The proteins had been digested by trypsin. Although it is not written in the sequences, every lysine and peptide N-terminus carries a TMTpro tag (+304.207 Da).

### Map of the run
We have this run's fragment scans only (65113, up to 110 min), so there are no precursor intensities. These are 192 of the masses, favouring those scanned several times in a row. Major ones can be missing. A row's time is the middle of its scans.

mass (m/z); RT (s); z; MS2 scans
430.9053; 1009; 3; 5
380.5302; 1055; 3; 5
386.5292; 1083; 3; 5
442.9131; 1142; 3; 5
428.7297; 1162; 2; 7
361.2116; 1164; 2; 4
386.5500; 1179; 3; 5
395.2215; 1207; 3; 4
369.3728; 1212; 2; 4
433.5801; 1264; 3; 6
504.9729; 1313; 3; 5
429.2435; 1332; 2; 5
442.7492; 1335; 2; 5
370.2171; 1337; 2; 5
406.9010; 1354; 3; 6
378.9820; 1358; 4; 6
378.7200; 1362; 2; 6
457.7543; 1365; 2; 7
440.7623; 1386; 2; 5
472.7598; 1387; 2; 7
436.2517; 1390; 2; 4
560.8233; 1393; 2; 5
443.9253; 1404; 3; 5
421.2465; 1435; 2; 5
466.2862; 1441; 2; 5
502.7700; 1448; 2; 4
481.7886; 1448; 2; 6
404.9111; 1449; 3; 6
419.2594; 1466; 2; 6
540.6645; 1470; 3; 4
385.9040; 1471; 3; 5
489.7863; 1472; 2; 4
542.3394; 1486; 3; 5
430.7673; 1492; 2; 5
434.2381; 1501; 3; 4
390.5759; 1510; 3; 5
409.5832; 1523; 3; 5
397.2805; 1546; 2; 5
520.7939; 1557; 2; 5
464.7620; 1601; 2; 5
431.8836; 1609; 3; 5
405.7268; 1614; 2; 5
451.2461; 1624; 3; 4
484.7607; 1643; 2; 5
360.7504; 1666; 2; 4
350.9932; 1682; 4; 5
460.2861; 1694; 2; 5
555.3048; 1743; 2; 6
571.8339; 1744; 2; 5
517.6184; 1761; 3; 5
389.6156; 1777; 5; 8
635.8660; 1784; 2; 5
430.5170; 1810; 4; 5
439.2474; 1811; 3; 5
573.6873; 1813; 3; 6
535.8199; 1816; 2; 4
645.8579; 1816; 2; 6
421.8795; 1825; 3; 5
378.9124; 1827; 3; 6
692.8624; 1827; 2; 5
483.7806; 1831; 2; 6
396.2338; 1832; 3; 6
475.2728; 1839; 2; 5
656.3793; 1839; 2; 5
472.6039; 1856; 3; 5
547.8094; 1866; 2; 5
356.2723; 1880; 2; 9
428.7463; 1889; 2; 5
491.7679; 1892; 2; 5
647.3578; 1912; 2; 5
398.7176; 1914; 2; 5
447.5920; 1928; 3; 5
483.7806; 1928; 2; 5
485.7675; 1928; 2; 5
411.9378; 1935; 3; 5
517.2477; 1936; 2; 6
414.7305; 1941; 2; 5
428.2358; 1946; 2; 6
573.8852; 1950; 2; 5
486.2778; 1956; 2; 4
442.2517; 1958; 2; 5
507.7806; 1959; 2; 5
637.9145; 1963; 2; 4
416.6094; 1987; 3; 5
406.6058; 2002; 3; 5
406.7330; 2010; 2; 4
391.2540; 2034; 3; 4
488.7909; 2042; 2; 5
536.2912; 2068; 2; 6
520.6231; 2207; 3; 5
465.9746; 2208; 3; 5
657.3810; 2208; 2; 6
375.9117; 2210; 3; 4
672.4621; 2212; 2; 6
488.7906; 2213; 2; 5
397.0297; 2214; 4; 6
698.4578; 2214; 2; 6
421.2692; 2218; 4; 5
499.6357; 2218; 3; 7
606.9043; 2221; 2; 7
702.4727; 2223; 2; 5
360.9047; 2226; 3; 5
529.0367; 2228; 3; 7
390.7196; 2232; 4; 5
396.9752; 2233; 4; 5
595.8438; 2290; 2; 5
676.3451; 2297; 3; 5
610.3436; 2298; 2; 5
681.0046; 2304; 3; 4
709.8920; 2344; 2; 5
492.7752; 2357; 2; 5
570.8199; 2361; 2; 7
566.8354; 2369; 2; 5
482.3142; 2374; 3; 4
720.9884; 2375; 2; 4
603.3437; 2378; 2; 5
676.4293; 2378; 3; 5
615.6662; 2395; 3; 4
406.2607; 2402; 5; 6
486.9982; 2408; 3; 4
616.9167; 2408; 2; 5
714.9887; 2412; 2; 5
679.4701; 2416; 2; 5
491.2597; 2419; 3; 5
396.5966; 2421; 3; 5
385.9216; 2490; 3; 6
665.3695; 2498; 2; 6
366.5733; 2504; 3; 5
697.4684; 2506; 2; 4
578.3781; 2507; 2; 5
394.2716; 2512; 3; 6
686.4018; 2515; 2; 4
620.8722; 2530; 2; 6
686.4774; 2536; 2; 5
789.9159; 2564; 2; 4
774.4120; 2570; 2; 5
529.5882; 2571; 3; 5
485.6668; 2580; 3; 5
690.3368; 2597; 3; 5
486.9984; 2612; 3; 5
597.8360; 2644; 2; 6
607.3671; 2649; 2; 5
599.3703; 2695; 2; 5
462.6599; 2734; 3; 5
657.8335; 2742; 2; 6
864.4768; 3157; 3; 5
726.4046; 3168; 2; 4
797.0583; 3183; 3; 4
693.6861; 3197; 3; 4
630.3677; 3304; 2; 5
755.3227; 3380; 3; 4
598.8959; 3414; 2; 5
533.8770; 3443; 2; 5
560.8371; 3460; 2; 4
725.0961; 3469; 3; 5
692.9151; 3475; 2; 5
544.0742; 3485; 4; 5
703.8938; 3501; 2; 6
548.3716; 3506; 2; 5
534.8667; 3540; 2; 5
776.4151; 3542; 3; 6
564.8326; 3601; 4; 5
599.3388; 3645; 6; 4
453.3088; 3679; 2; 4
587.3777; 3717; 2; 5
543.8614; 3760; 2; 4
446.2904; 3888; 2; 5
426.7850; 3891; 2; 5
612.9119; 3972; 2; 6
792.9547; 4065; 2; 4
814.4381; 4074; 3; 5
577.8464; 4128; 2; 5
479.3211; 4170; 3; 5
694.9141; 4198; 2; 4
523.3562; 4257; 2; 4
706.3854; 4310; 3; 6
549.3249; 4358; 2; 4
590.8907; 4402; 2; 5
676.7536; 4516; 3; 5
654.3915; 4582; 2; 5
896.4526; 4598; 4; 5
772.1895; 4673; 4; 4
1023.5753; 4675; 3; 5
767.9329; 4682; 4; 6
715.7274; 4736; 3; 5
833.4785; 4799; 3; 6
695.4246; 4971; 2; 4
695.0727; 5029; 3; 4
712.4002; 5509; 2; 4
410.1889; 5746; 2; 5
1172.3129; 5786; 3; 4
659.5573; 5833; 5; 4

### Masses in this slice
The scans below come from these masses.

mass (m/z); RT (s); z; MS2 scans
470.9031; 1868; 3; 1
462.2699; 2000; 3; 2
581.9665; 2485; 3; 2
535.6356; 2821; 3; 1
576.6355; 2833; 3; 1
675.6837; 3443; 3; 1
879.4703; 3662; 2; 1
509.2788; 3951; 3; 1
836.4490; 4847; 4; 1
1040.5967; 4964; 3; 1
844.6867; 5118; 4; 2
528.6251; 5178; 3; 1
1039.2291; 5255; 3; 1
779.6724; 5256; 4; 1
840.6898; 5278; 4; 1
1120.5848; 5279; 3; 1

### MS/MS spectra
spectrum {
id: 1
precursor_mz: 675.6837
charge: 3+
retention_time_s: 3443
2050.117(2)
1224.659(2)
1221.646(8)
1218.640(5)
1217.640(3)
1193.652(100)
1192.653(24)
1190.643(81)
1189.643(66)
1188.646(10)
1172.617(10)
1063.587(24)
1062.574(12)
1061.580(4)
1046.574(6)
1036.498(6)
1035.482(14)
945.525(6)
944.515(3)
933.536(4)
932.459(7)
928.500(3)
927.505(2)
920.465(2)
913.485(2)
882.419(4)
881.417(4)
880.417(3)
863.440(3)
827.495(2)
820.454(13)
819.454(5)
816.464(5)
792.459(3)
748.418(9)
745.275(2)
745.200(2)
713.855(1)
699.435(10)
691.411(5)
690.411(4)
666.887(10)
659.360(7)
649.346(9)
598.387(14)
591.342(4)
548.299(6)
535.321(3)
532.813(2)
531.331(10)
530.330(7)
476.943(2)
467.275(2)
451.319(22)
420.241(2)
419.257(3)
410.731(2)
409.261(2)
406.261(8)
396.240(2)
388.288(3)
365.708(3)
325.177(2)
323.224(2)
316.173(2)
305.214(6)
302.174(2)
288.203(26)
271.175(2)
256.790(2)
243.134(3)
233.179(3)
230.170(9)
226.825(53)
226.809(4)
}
Putative peptide: NETVDGDYQTFK
Certainty: 90%
Other contenders: none found
Matched peaks:
451.319 → y1
598.387 → y2
699.435 → y3
827.495 → y4
419.257 → b1
548.299 → b2
649.346 → b3
748.418 → b4
863.440 → b5
920.465 → b6
1035.482 → b7
305.214 → whole tag

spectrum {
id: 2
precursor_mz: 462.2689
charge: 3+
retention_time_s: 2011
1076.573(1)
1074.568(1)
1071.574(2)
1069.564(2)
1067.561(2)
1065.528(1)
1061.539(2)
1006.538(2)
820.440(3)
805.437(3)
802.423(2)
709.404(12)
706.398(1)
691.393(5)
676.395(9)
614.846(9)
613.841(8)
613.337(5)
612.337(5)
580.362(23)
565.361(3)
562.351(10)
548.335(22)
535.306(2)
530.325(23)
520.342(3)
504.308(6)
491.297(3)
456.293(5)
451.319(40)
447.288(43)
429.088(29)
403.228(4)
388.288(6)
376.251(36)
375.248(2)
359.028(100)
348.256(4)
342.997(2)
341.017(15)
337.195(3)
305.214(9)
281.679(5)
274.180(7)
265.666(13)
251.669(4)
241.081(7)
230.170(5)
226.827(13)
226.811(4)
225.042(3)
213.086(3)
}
Putative peptide: AATQEEK
Certainty: 98%
Other contenders: none found
Matched peaks:
451.319 → y1
580.362 → y2
709.404 → y3
376.251 → b1
447.288 → b2
548.335 → b3
676.395 → b4
805.437 → b5
562.351 → y2-H2O
281.679 → y2-H2O 2+
691.393 → y3-H2O
820.440 → y4-NH3
530.325 → b3-H2O
348.256 → a1
520.342 → a3
305.214 → whole tag

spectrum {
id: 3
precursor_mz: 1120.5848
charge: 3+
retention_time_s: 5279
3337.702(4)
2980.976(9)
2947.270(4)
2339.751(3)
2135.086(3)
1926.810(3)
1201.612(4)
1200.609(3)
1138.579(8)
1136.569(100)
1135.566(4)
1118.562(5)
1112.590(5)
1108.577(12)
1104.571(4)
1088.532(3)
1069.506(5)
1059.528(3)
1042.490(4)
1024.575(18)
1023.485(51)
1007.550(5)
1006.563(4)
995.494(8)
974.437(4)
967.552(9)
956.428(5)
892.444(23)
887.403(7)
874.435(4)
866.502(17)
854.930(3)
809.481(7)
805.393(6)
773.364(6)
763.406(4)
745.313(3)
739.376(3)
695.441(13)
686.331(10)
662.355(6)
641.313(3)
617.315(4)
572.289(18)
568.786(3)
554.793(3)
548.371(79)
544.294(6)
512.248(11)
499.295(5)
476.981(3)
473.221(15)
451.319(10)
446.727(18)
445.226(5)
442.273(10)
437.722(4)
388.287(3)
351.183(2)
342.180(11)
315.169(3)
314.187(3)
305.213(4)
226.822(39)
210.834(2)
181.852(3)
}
Putative peptide: HGYTEMIPPFMVNSNSLLGTGNFPK
Certainty: 99%
Other contenders: none found
Matched peaks:
451.319 → y1
548.371 → y2
695.441 → y3
809.481 → y4
866.502 → y5
967.552 → y6
1024.575 → y7
1112.590 → y18 2+
442.273 → b1
499.295 → b2
662.355 → b3
763.406 → b4
892.444 → b5
446.727 → b5 2+
1023.485 → b6
512.248 → b6 2+
1136.569 → b7
568.786 → b7 2+
617.315 → b8 2+
739.376 → b10 2+
1006.563 → y7-H2O
1007.550 → y7-NH3
874.435 → b5-H2O
437.722 → b5-H2O 2+
1118.562 → b7-H2O
995.494 → a6
1108.577 → a7
342.180 → internal PPF
473.221 → internal PPFM
572.289 → internal PPFMV
686.331 → internal PPFMVN
305.213 → whole tag

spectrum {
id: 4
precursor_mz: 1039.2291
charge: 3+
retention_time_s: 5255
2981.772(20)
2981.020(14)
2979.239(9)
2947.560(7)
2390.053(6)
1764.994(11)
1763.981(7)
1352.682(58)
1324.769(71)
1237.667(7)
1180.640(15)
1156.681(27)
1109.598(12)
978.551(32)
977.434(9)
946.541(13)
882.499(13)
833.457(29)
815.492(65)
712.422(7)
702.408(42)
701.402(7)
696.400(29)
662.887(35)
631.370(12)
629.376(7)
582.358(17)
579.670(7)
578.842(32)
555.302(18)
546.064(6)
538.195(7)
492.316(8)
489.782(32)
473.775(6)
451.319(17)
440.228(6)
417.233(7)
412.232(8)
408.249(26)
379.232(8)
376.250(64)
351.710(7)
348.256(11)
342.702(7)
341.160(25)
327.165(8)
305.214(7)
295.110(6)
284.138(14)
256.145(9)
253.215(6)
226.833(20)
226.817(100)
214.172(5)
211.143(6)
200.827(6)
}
Putative peptide: APGTAIYMAGDPWGVPAPLLHNMK
Certainty: 99%
Other contenders: none found
Matched peaks:
451.319 → y1
582.358 → y2
696.400 → y3
833.457 → y4
417.233 → y4 2+
946.541 → y5
473.775 → y5 2+
1156.681 → y7
578.842 → y7 2+
1324.769 → y9
662.887 → y9 2+
712.422 → y10 2+
1763.981 → y13
882.499 → y13 2+
376.250 → b1
631.370 → b4
702.408 → b5
815.492 → b6
978.551 → b7
1109.598 → b8
1180.640 → b9
1237.667 → b10
1352.682 → b11
348.256 → a1
211.143 → internal PL
256.145 → internal PW-CO
284.138 → internal PW
295.110 → internal YM
327.165 → internal PGTA
341.160 → internal PWG
379.232 → internal PAPL
440.228 → internal PWGV
492.316 → internal PAPLL
629.376 → internal PAPLLH
305.214 → whole tag
1764.994 → y13 13C

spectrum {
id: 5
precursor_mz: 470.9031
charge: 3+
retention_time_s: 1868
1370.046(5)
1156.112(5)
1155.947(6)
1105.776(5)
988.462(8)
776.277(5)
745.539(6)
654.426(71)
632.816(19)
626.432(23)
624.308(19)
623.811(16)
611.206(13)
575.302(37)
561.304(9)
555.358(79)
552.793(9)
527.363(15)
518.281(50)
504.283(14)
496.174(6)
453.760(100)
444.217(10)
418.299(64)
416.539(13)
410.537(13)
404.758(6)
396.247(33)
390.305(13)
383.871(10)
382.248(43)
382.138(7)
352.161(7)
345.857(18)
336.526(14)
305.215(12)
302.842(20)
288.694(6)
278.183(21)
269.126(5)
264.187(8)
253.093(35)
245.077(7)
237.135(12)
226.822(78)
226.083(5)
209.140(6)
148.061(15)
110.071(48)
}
Putative peptide: LHVHDENNE
Certainty: 99%
Other contenders: none found
Matched peaks:
148.061 → y1
418.299 → b1
555.358 → b2
278.183 → b2 2+
654.426 → b3
396.247 → b4 2+
453.760 → b5 2+
518.281 → b6 2+
575.302 → b7 2+
245.077 → y2-NH3
623.811 → b8-NH3 2+
390.305 → a1
527.363 → a2
626.432 → a3
209.140 → internal HV-CO
237.135 → internal HV
253.093 → internal HD
352.161 → internal VHD
382.138 → internal HDE
110.071 → immonium H
305.215 → whole tag
624.308 → b8-NH3 2+ 13C

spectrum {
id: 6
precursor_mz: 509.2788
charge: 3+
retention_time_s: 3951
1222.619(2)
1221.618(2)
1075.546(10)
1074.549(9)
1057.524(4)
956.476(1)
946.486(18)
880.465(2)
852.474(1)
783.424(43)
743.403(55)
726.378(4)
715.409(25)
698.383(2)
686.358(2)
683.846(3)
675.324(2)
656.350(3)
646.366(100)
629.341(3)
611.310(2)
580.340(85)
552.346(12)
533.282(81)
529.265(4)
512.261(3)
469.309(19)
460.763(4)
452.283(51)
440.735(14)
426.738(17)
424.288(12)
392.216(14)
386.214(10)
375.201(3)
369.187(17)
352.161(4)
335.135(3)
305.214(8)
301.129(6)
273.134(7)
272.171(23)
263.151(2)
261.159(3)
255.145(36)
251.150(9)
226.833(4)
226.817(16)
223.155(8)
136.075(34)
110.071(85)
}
Putative peptide: FQYHLFNPR
Certainty: 99%
Other contenders: none found
Matched peaks:
272.171 → y2
386.214 → y3
533.282 → y4
646.366 → y5
783.424 → y6
392.216 → y6 2+
946.486 → y7
1074.549 → y8
452.283 → b1
580.340 → b2
743.403 → b3
880.465 → b4
440.735 → b4 2+
255.145 → y2-NH3
369.187 → y3-NH3
629.341 → y5-NH3
1057.524 → y8-NH3
529.265 → y8-NH3 2+
726.378 → b3-NH3
424.288 → a1
552.346 → a2
715.409 → a3
223.155 → internal HL-CO
251.150 → internal HL
261.159 → internal LF
273.134 → internal YH-CO
301.129 → internal YH
375.201 → internal LFN
512.261 → internal HLFN
110.071 → immonium H
136.075 → immonium Y
305.214 → whole tag
1075.546 → y8 13C

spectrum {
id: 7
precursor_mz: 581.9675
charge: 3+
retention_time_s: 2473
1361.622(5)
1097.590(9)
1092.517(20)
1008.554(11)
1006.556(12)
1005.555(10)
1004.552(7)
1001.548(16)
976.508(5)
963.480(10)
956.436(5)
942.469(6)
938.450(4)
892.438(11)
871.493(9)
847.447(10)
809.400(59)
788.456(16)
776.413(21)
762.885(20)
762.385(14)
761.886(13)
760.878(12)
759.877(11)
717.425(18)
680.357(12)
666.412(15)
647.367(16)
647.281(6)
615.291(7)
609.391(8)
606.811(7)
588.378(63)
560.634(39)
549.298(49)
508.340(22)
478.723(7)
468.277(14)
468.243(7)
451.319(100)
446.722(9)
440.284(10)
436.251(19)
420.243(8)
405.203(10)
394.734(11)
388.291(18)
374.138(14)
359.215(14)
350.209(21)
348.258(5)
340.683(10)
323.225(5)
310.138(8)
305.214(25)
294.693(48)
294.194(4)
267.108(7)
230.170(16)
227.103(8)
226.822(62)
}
Putative peptide: YDPEM(ox)AEHK
Certainty: 99%
Other contenders: none found
Matched peaks:
451.319 → y1
588.378 → y2
294.693 → y2 2+
717.425 → y3
359.215 → y3 2+
788.456 → y4
394.734 → y4 2+
468.277 → b1
680.357 → b3
809.400 → b4
956.436 → b5
350.209 → y3-H2O 2+
871.493 → y5-CH4SO
1097.590 → y7-CH4SO
892.438 → b5-CH4SO
963.480 → b6-CH4SO
1092.517 → b7-CH4SO
440.284 → a1
560.634 → parent-CH4SO 3+
374.138 → internal PEM(ox)
305.214 → whole tag

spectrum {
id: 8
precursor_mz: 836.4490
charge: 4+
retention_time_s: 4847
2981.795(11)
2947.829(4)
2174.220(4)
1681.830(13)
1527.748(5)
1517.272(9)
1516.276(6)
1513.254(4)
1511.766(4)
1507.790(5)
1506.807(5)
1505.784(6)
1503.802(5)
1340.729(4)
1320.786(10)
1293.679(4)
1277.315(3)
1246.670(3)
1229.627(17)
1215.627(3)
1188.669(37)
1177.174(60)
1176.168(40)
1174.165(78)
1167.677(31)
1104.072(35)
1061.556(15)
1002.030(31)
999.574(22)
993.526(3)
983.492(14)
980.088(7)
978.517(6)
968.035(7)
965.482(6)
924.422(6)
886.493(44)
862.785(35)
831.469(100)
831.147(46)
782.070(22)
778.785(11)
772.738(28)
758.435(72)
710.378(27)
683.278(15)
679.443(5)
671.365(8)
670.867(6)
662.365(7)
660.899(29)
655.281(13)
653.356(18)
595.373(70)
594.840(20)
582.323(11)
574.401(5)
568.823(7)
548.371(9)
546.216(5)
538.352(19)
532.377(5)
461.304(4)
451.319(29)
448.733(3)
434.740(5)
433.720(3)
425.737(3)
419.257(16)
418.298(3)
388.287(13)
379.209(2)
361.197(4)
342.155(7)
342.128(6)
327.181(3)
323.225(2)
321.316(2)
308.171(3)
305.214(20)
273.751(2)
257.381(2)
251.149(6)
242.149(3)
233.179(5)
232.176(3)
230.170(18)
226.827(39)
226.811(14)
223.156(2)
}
Putative peptide: NYAGWSFVKPEDFGHLQYGSK
Certainty: 99%
Other contenders: none found
Matched peaks:
451.319 → y1
538.352 → y2
595.373 → y3
758.435 → y4
886.493 → y5
999.574 → y6
568.823 → y7 2+
1340.729 → y9
670.867 → y9 2+
419.257 → b1
582.323 → b2
653.356 → b3
710.378 → b4
983.492 → b6
1229.627 → b8
831.469 → b9 2+
1002.030 → b12 2+
1104.072 → b14 2+
782.070 → b15 3+
965.482 → b6-H2O
223.156 → internal HL-CO
242.149 → internal LQ
251.149 → internal HL
308.171 → internal GHL
342.128 → internal PED
342.155 → internal FGH
379.209 → internal HLQ
532.377 → internal VK
546.216 → internal PEDFG
679.443 → internal FVK
683.278 → internal PEDFGH
305.214 → whole tag
671.365 → y9 2+ 13C

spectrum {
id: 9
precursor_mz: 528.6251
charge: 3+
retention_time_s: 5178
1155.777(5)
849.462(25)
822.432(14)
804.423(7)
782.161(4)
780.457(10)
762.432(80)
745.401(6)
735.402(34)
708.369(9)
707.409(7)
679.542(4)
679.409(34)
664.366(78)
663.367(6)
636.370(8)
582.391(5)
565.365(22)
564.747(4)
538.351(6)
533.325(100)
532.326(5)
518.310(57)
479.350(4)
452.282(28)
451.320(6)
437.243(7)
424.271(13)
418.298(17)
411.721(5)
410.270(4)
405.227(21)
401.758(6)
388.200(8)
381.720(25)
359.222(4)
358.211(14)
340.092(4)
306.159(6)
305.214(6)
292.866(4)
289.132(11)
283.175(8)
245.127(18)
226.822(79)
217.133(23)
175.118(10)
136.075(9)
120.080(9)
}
Putative peptide: IDMASPFIVMR
Certainty: 99%
Other contenders: none found
Matched peaks:
175.118 → y1
306.159 → y2
405.227 → y3
518.310 → y4
762.432 → y6
381.720 → y6 2+
849.462 → y7
418.298 → b1
533.325 → b2
664.366 → b3
735.402 → b4
822.432 → b5
289.132 → y2-NH3
388.200 → y3-NH3
745.401 → y6-NH3
804.423 → b5-H2O
636.370 → a3
707.409 → a4
217.133 → internal PF-CO
245.127 → internal PF
358.211 → internal PFI
120.080 → immonium F
305.214 → whole tag

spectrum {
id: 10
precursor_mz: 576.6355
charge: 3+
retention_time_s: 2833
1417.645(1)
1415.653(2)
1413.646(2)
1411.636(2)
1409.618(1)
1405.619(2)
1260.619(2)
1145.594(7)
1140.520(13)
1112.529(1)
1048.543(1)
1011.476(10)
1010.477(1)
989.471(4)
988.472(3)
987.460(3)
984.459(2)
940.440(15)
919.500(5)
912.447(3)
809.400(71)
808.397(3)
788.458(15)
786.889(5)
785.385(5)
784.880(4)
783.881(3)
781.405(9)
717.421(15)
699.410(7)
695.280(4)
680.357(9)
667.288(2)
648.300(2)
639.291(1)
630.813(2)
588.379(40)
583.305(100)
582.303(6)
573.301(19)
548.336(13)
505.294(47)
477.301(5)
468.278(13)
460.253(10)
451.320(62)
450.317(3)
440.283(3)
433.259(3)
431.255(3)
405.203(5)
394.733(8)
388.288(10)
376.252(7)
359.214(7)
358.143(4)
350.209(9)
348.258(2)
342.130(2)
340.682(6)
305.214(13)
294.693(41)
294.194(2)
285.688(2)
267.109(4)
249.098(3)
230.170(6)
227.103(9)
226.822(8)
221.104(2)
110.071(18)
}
Against scan 7, the neutral mass is about 16.00 Da lighter. Shared peaks include that scan's b4, y1, y2, y2 2+, y3, y3 2+, y4 and y4 2+. Moved by the same mass: scan 7's b5 to 940.440.
Putative peptide: YDPEMAEHK
Certainty: 99%
Other contenders: none found
Matched peaks:
451.320 → y1
588.379 → y2
294.693 → y2 2+
717.421 → y3
359.214 → y3 2+
788.458 → y4
394.733 → y4 2+
919.500 → y5
460.253 → y5 2+
1048.543 → y6
1145.594 → y7
573.301 → y7 2+
1260.619 → y8
630.813 → y8 2+
468.278 → b1
583.305 → b2
680.357 → b3
809.400 → b4
940.440 → b5
1011.476 → b6
1140.520 → b7
639.291 → b8 2+
699.410 → y3-H2O
350.209 → y3-H2O 2+
440.283 → a1
781.405 → a4
912.447 → a5
1112.529 → a7
227.103 → internal PE
249.098 → internal EH-H2O
267.109 → internal EH
342.130 → internal DPE
358.143 → internal PEM
695.280 → internal PEMAEH
110.071 → immonium H
305.214 → whole tag

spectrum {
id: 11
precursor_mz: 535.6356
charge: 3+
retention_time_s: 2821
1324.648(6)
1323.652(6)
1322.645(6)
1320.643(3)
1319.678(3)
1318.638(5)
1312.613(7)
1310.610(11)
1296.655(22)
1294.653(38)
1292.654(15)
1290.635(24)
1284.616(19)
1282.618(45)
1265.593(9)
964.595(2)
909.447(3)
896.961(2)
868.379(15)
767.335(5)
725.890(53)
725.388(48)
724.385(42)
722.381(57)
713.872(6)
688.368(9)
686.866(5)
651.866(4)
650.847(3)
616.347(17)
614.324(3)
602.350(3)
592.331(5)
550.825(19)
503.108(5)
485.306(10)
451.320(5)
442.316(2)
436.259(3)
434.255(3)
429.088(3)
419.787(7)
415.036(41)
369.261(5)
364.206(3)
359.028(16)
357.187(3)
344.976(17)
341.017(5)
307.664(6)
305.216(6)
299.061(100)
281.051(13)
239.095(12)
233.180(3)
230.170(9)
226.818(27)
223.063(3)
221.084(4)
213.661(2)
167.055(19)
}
Putative peptide: KTMMMAQR
Certainty: 90%
Other contenders: none found
Matched peaks:
767.335 → y6
868.379 → y7
369.261 → b1 2+
419.787 → b2 2+
485.306 → b3 2+
550.825 → b4 2+
616.347 → b5 2+
651.866 → b6 2+
357.187 → y3-NH3
305.216 → whole tag

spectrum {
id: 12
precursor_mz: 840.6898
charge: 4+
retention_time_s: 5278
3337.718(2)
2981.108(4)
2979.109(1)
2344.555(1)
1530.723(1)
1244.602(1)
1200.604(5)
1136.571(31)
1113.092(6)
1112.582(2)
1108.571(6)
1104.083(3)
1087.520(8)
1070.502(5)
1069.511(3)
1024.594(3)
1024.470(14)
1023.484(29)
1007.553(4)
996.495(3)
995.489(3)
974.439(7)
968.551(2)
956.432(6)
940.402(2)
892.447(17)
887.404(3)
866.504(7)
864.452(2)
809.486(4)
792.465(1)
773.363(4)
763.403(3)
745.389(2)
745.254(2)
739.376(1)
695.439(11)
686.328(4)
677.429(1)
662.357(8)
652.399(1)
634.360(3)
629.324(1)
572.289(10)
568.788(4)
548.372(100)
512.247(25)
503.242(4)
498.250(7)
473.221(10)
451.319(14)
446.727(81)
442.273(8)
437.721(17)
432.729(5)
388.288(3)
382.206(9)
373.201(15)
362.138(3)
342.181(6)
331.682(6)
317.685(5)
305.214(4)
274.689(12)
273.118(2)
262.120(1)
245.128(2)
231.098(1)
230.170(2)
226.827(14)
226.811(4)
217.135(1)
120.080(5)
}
Same neutral mass as scan 3, in a different charge state and at about the same time. Recurring here: that scan's b7 2+, b10 2+, y1, y2, y3, y4, y5 and y18 2+.
Putative peptide: HGYTEMIPPFMVNSNSLLGTGNFPK
Certainty: 99%
Other contenders: none found
Matched peaks:
451.319 → y1
548.372 → y2
274.689 → y2 2+
695.439 → y3
809.486 → y4
866.504 → y5
1112.582 → y18 2+
442.273 → b1
662.357 → b3
331.682 → b3 2+
763.403 → b4
382.206 → b4 2+
892.447 → b5
446.727 → b5 2+
1023.484 → b6
512.247 → b6 2+
1136.571 → b7
568.788 → b7 2+
739.376 → b10 2+
677.429 → y3-H2O
1007.553 → y7-NH3
1104.083 → y18-NH3 2+
745.389 → b4-H2O
373.201 → b4-H2O 2+
437.721 → b5-H2O 2+
503.242 → b6-H2O 2+
634.360 → a3
864.452 → a5
995.489 → a6
1108.571 → a7
217.135 → internal PF-CO
231.098 → internal TE
245.128 → internal PF
262.120 → internal NF
273.118 → internal TGN
342.181 → internal PPF
362.138 → internal TEM
473.221 → internal PPFM
572.289 → internal PPFMV
686.328 → internal PPFMVN
120.080 → immonium F
305.214 → whole tag
996.495 → a6 13C

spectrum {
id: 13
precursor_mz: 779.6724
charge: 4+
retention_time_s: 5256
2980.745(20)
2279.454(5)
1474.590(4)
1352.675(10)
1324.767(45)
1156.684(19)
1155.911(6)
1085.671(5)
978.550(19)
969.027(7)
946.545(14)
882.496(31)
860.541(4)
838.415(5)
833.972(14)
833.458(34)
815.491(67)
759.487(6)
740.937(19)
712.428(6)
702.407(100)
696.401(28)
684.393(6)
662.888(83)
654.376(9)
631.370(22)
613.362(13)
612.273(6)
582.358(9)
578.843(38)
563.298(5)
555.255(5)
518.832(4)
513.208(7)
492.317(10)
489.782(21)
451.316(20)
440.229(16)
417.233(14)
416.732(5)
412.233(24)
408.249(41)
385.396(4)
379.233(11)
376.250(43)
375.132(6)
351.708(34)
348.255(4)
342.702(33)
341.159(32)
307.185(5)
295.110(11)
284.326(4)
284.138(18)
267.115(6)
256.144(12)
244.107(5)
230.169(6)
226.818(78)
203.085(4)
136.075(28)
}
Same neutral mass as scan 4, in a different charge state and at about the same time. Shared peaks include scan 4's y4 2+, y5, y7, y7 2+, y9, y9 2+, y10 2+ and y13 2+.
Putative peptide: APGTAIYMAGDPWGVPAPLLHNMK
Certainty: 99%
Other contenders: none found
Matched peaks:
451.316 → y1
582.358 → y2
696.401 → y3
833.458 → y4
417.233 → y4 2+
946.545 → y5
1156.684 → y7
578.843 → y7 2+
1324.767 → y9
662.888 → y9 2+
712.428 → y10 2+
740.937 → y11 2+
833.972 → y12 2+
882.496 → y13 2+
376.250 → b1
631.370 → b4
702.407 → b5
815.491 → b6
978.550 → b7
1352.675 → b11
654.376 → y9-NH3 2+
613.362 → b4-H2O
684.393 → b5-H2O
348.255 → a1
203.085 → internal MA
244.107 → internal WG
256.144 → internal PW-CO
267.115 → internal YM-CO
284.138 → internal PW
295.110 → internal YM
341.159 → internal PWG
375.132 → internal MAGD
379.233 → internal PAPL
440.229 → internal PWGV
492.317 → internal PAPLL
136.075 → immonium Y

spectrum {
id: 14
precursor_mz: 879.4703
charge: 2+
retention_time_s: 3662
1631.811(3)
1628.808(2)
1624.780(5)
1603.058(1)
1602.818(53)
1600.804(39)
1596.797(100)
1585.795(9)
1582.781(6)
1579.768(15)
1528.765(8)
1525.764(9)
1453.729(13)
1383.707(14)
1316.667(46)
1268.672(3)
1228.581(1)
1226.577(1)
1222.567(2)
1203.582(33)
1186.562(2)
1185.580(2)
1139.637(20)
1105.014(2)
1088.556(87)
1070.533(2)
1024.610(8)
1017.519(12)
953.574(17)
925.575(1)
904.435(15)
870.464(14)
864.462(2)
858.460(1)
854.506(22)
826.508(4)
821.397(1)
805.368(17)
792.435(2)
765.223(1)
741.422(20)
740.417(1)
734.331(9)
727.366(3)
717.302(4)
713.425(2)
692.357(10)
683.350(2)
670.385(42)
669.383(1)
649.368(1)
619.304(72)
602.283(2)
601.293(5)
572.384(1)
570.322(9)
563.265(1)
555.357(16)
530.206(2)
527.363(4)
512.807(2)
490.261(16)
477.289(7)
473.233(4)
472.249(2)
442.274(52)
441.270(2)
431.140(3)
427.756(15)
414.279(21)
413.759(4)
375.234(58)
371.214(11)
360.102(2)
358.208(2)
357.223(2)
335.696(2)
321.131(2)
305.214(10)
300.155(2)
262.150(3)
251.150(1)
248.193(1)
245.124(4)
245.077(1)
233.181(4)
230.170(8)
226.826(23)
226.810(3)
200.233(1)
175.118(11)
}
Putative peptide: HLDALVADEDLSR
Certainty: 99%
Other contenders: none found
Matched peaks:
175.118 → y1
262.150 → y2
375.234 → y3
490.261 → y4
619.304 → y5
734.331 → y6
805.368 → y7
904.435 → y8
1017.519 → y9
1088.556 → y10
1203.582 → y11
1316.667 → y12
442.274 → b1
555.357 → b2
670.385 → b3
741.422 → b4
854.506 → b5
953.574 → b6
477.289 → b6 2+
1024.610 → b7
512.807 → b7 2+
1139.637 → b8
570.322 → b8 2+
1268.672 → b9
1383.707 → b10
692.357 → b10 2+
245.124 → y2-NH3
357.223 → y3-H2O
358.208 → y3-NH3
472.249 → y4-H2O
473.233 → y4-NH3
601.293 → y5-H2O
602.283 → y5-NH3
717.302 → y6-NH3
1185.580 → y11-H2O
1186.562 → y11-NH3
683.350 → b10-H2O 2+
414.279 → a1
527.363 → a2
713.425 → a4
826.508 → a5
925.575 → a6
870.464 → parent-H2O 2+
245.077 → internal DE
300.155 → internal LDA
360.102 → internal DED
431.140 → internal ADED
305.214 → whole tag

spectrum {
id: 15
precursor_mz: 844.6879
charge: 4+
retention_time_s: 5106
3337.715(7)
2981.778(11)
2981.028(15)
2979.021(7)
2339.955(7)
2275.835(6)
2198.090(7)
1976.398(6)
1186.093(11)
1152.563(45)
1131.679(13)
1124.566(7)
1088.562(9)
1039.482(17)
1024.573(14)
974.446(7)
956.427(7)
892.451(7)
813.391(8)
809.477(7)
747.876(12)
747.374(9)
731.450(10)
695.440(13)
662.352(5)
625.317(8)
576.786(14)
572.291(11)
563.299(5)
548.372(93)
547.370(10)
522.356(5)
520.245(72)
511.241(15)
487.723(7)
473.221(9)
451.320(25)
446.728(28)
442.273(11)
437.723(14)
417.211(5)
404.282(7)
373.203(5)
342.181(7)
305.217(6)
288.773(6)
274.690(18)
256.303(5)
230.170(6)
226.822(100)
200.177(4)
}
Against scan 3, this peptide measures about 15.99 Da heavier. The peaks in common include scan 3's b3, b5, b5 2+, y1, y2, y3, y4 and y7. Shifted by that mass, divided by the ion's charge: scan 3's b6 to 1039.482, b6 2+ to 520.245, b7 to 1152.563, b7 2+ to 576.786, b8 2+ to 625.317.
Putative peptide: HGYTEM(ox)IPPFMVNSNSLLGTGNFPK
Certainty: 99%
Other contenders: none found
Matched peaks:
451.320 → y1
548.372 → y2
274.690 → y2 2+
695.440 → y3
809.477 → y4
1024.573 → y7
442.273 → b1
662.352 → b3
892.451 → b5
446.728 → b5 2+
1039.482 → b6
520.245 → b6 2+
1152.563 → b7
576.786 → b7 2+
625.317 → b8 2+
747.374 → b10 2+
373.203 → b4-H2O 2+
437.723 → b5-H2O 2+
511.241 → b6-H2O 2+
1088.562 → b7-CH4SO
1124.566 → a7
342.181 → internal PPF
473.221 → internal PPFM
572.291 → internal PPFMV
305.217 → whole tag
747.876 → b10 2+ 13C

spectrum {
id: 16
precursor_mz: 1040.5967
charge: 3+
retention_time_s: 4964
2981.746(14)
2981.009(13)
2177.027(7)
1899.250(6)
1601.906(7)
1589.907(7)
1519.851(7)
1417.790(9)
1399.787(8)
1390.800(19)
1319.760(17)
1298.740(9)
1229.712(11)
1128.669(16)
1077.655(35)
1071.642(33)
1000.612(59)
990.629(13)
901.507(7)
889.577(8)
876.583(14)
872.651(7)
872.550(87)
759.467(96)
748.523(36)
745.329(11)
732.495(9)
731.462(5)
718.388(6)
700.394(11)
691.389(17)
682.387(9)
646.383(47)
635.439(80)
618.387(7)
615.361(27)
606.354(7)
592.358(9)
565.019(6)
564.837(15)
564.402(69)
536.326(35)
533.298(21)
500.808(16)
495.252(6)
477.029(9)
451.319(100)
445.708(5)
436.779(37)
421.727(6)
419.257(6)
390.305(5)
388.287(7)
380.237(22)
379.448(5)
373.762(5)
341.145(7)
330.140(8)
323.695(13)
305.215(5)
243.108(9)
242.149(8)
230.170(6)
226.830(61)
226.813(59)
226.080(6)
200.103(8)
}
Putative peptide: NNILLQAGTSTLAQANQSNQLALK
Certainty: 99%
Other contenders: none found
Matched peaks:
451.319 → y1
564.402 → y2
635.439 → y3
748.523 → y4
876.583 → y5
990.629 → y6
1077.655 → y7
1319.760 → y9
1390.800 → y10
1589.907 → y12
419.257 → b1
533.298 → b2
646.383 → b3
759.467 → b4
872.550 → b5
1000.612 → b6
1071.642 → b7
1128.669 → b8
1229.712 → b9
1417.790 → b11
1601.906 → b13
1298.740 → b10-H2O
1399.787 → b11-H2O
618.387 → a3
200.103 → internal QA
242.149 → internal LQ
243.108 → internal NQ
330.140 → internal NQS
305.215 → whole tag

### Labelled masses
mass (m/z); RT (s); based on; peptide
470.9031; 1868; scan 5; LHVHDENNE
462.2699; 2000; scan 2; AATQEEK
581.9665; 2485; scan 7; YDPEM(ox)AEHK
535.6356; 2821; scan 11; KTMMMAQR
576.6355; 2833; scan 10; YDPEMAEHK
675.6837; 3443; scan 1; NETVDGDYQTFK
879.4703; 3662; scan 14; HLDALVADEDLSR
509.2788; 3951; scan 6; FQYHLFNPR
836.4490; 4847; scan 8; NYAGWSFVKPEDFGHLQYGSK
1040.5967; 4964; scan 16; NNILLQAGTSTLAQANQSNQLALK
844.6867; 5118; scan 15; HGYTEM(ox)IPPFMVNSNSLLGTGNFPK
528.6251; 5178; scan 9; IDMASPFIVMR
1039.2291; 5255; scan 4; APGTAIYMAGDPWGVPAPLLHNMK
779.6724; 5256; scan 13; APGTAIYMAGDPWGVPAPLLHNMK
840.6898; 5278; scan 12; HGYTEMIPPFMVNSNSLLGTGNFPK
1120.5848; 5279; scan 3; HGYTEMIPPFMVNSNSLLGTGNFPK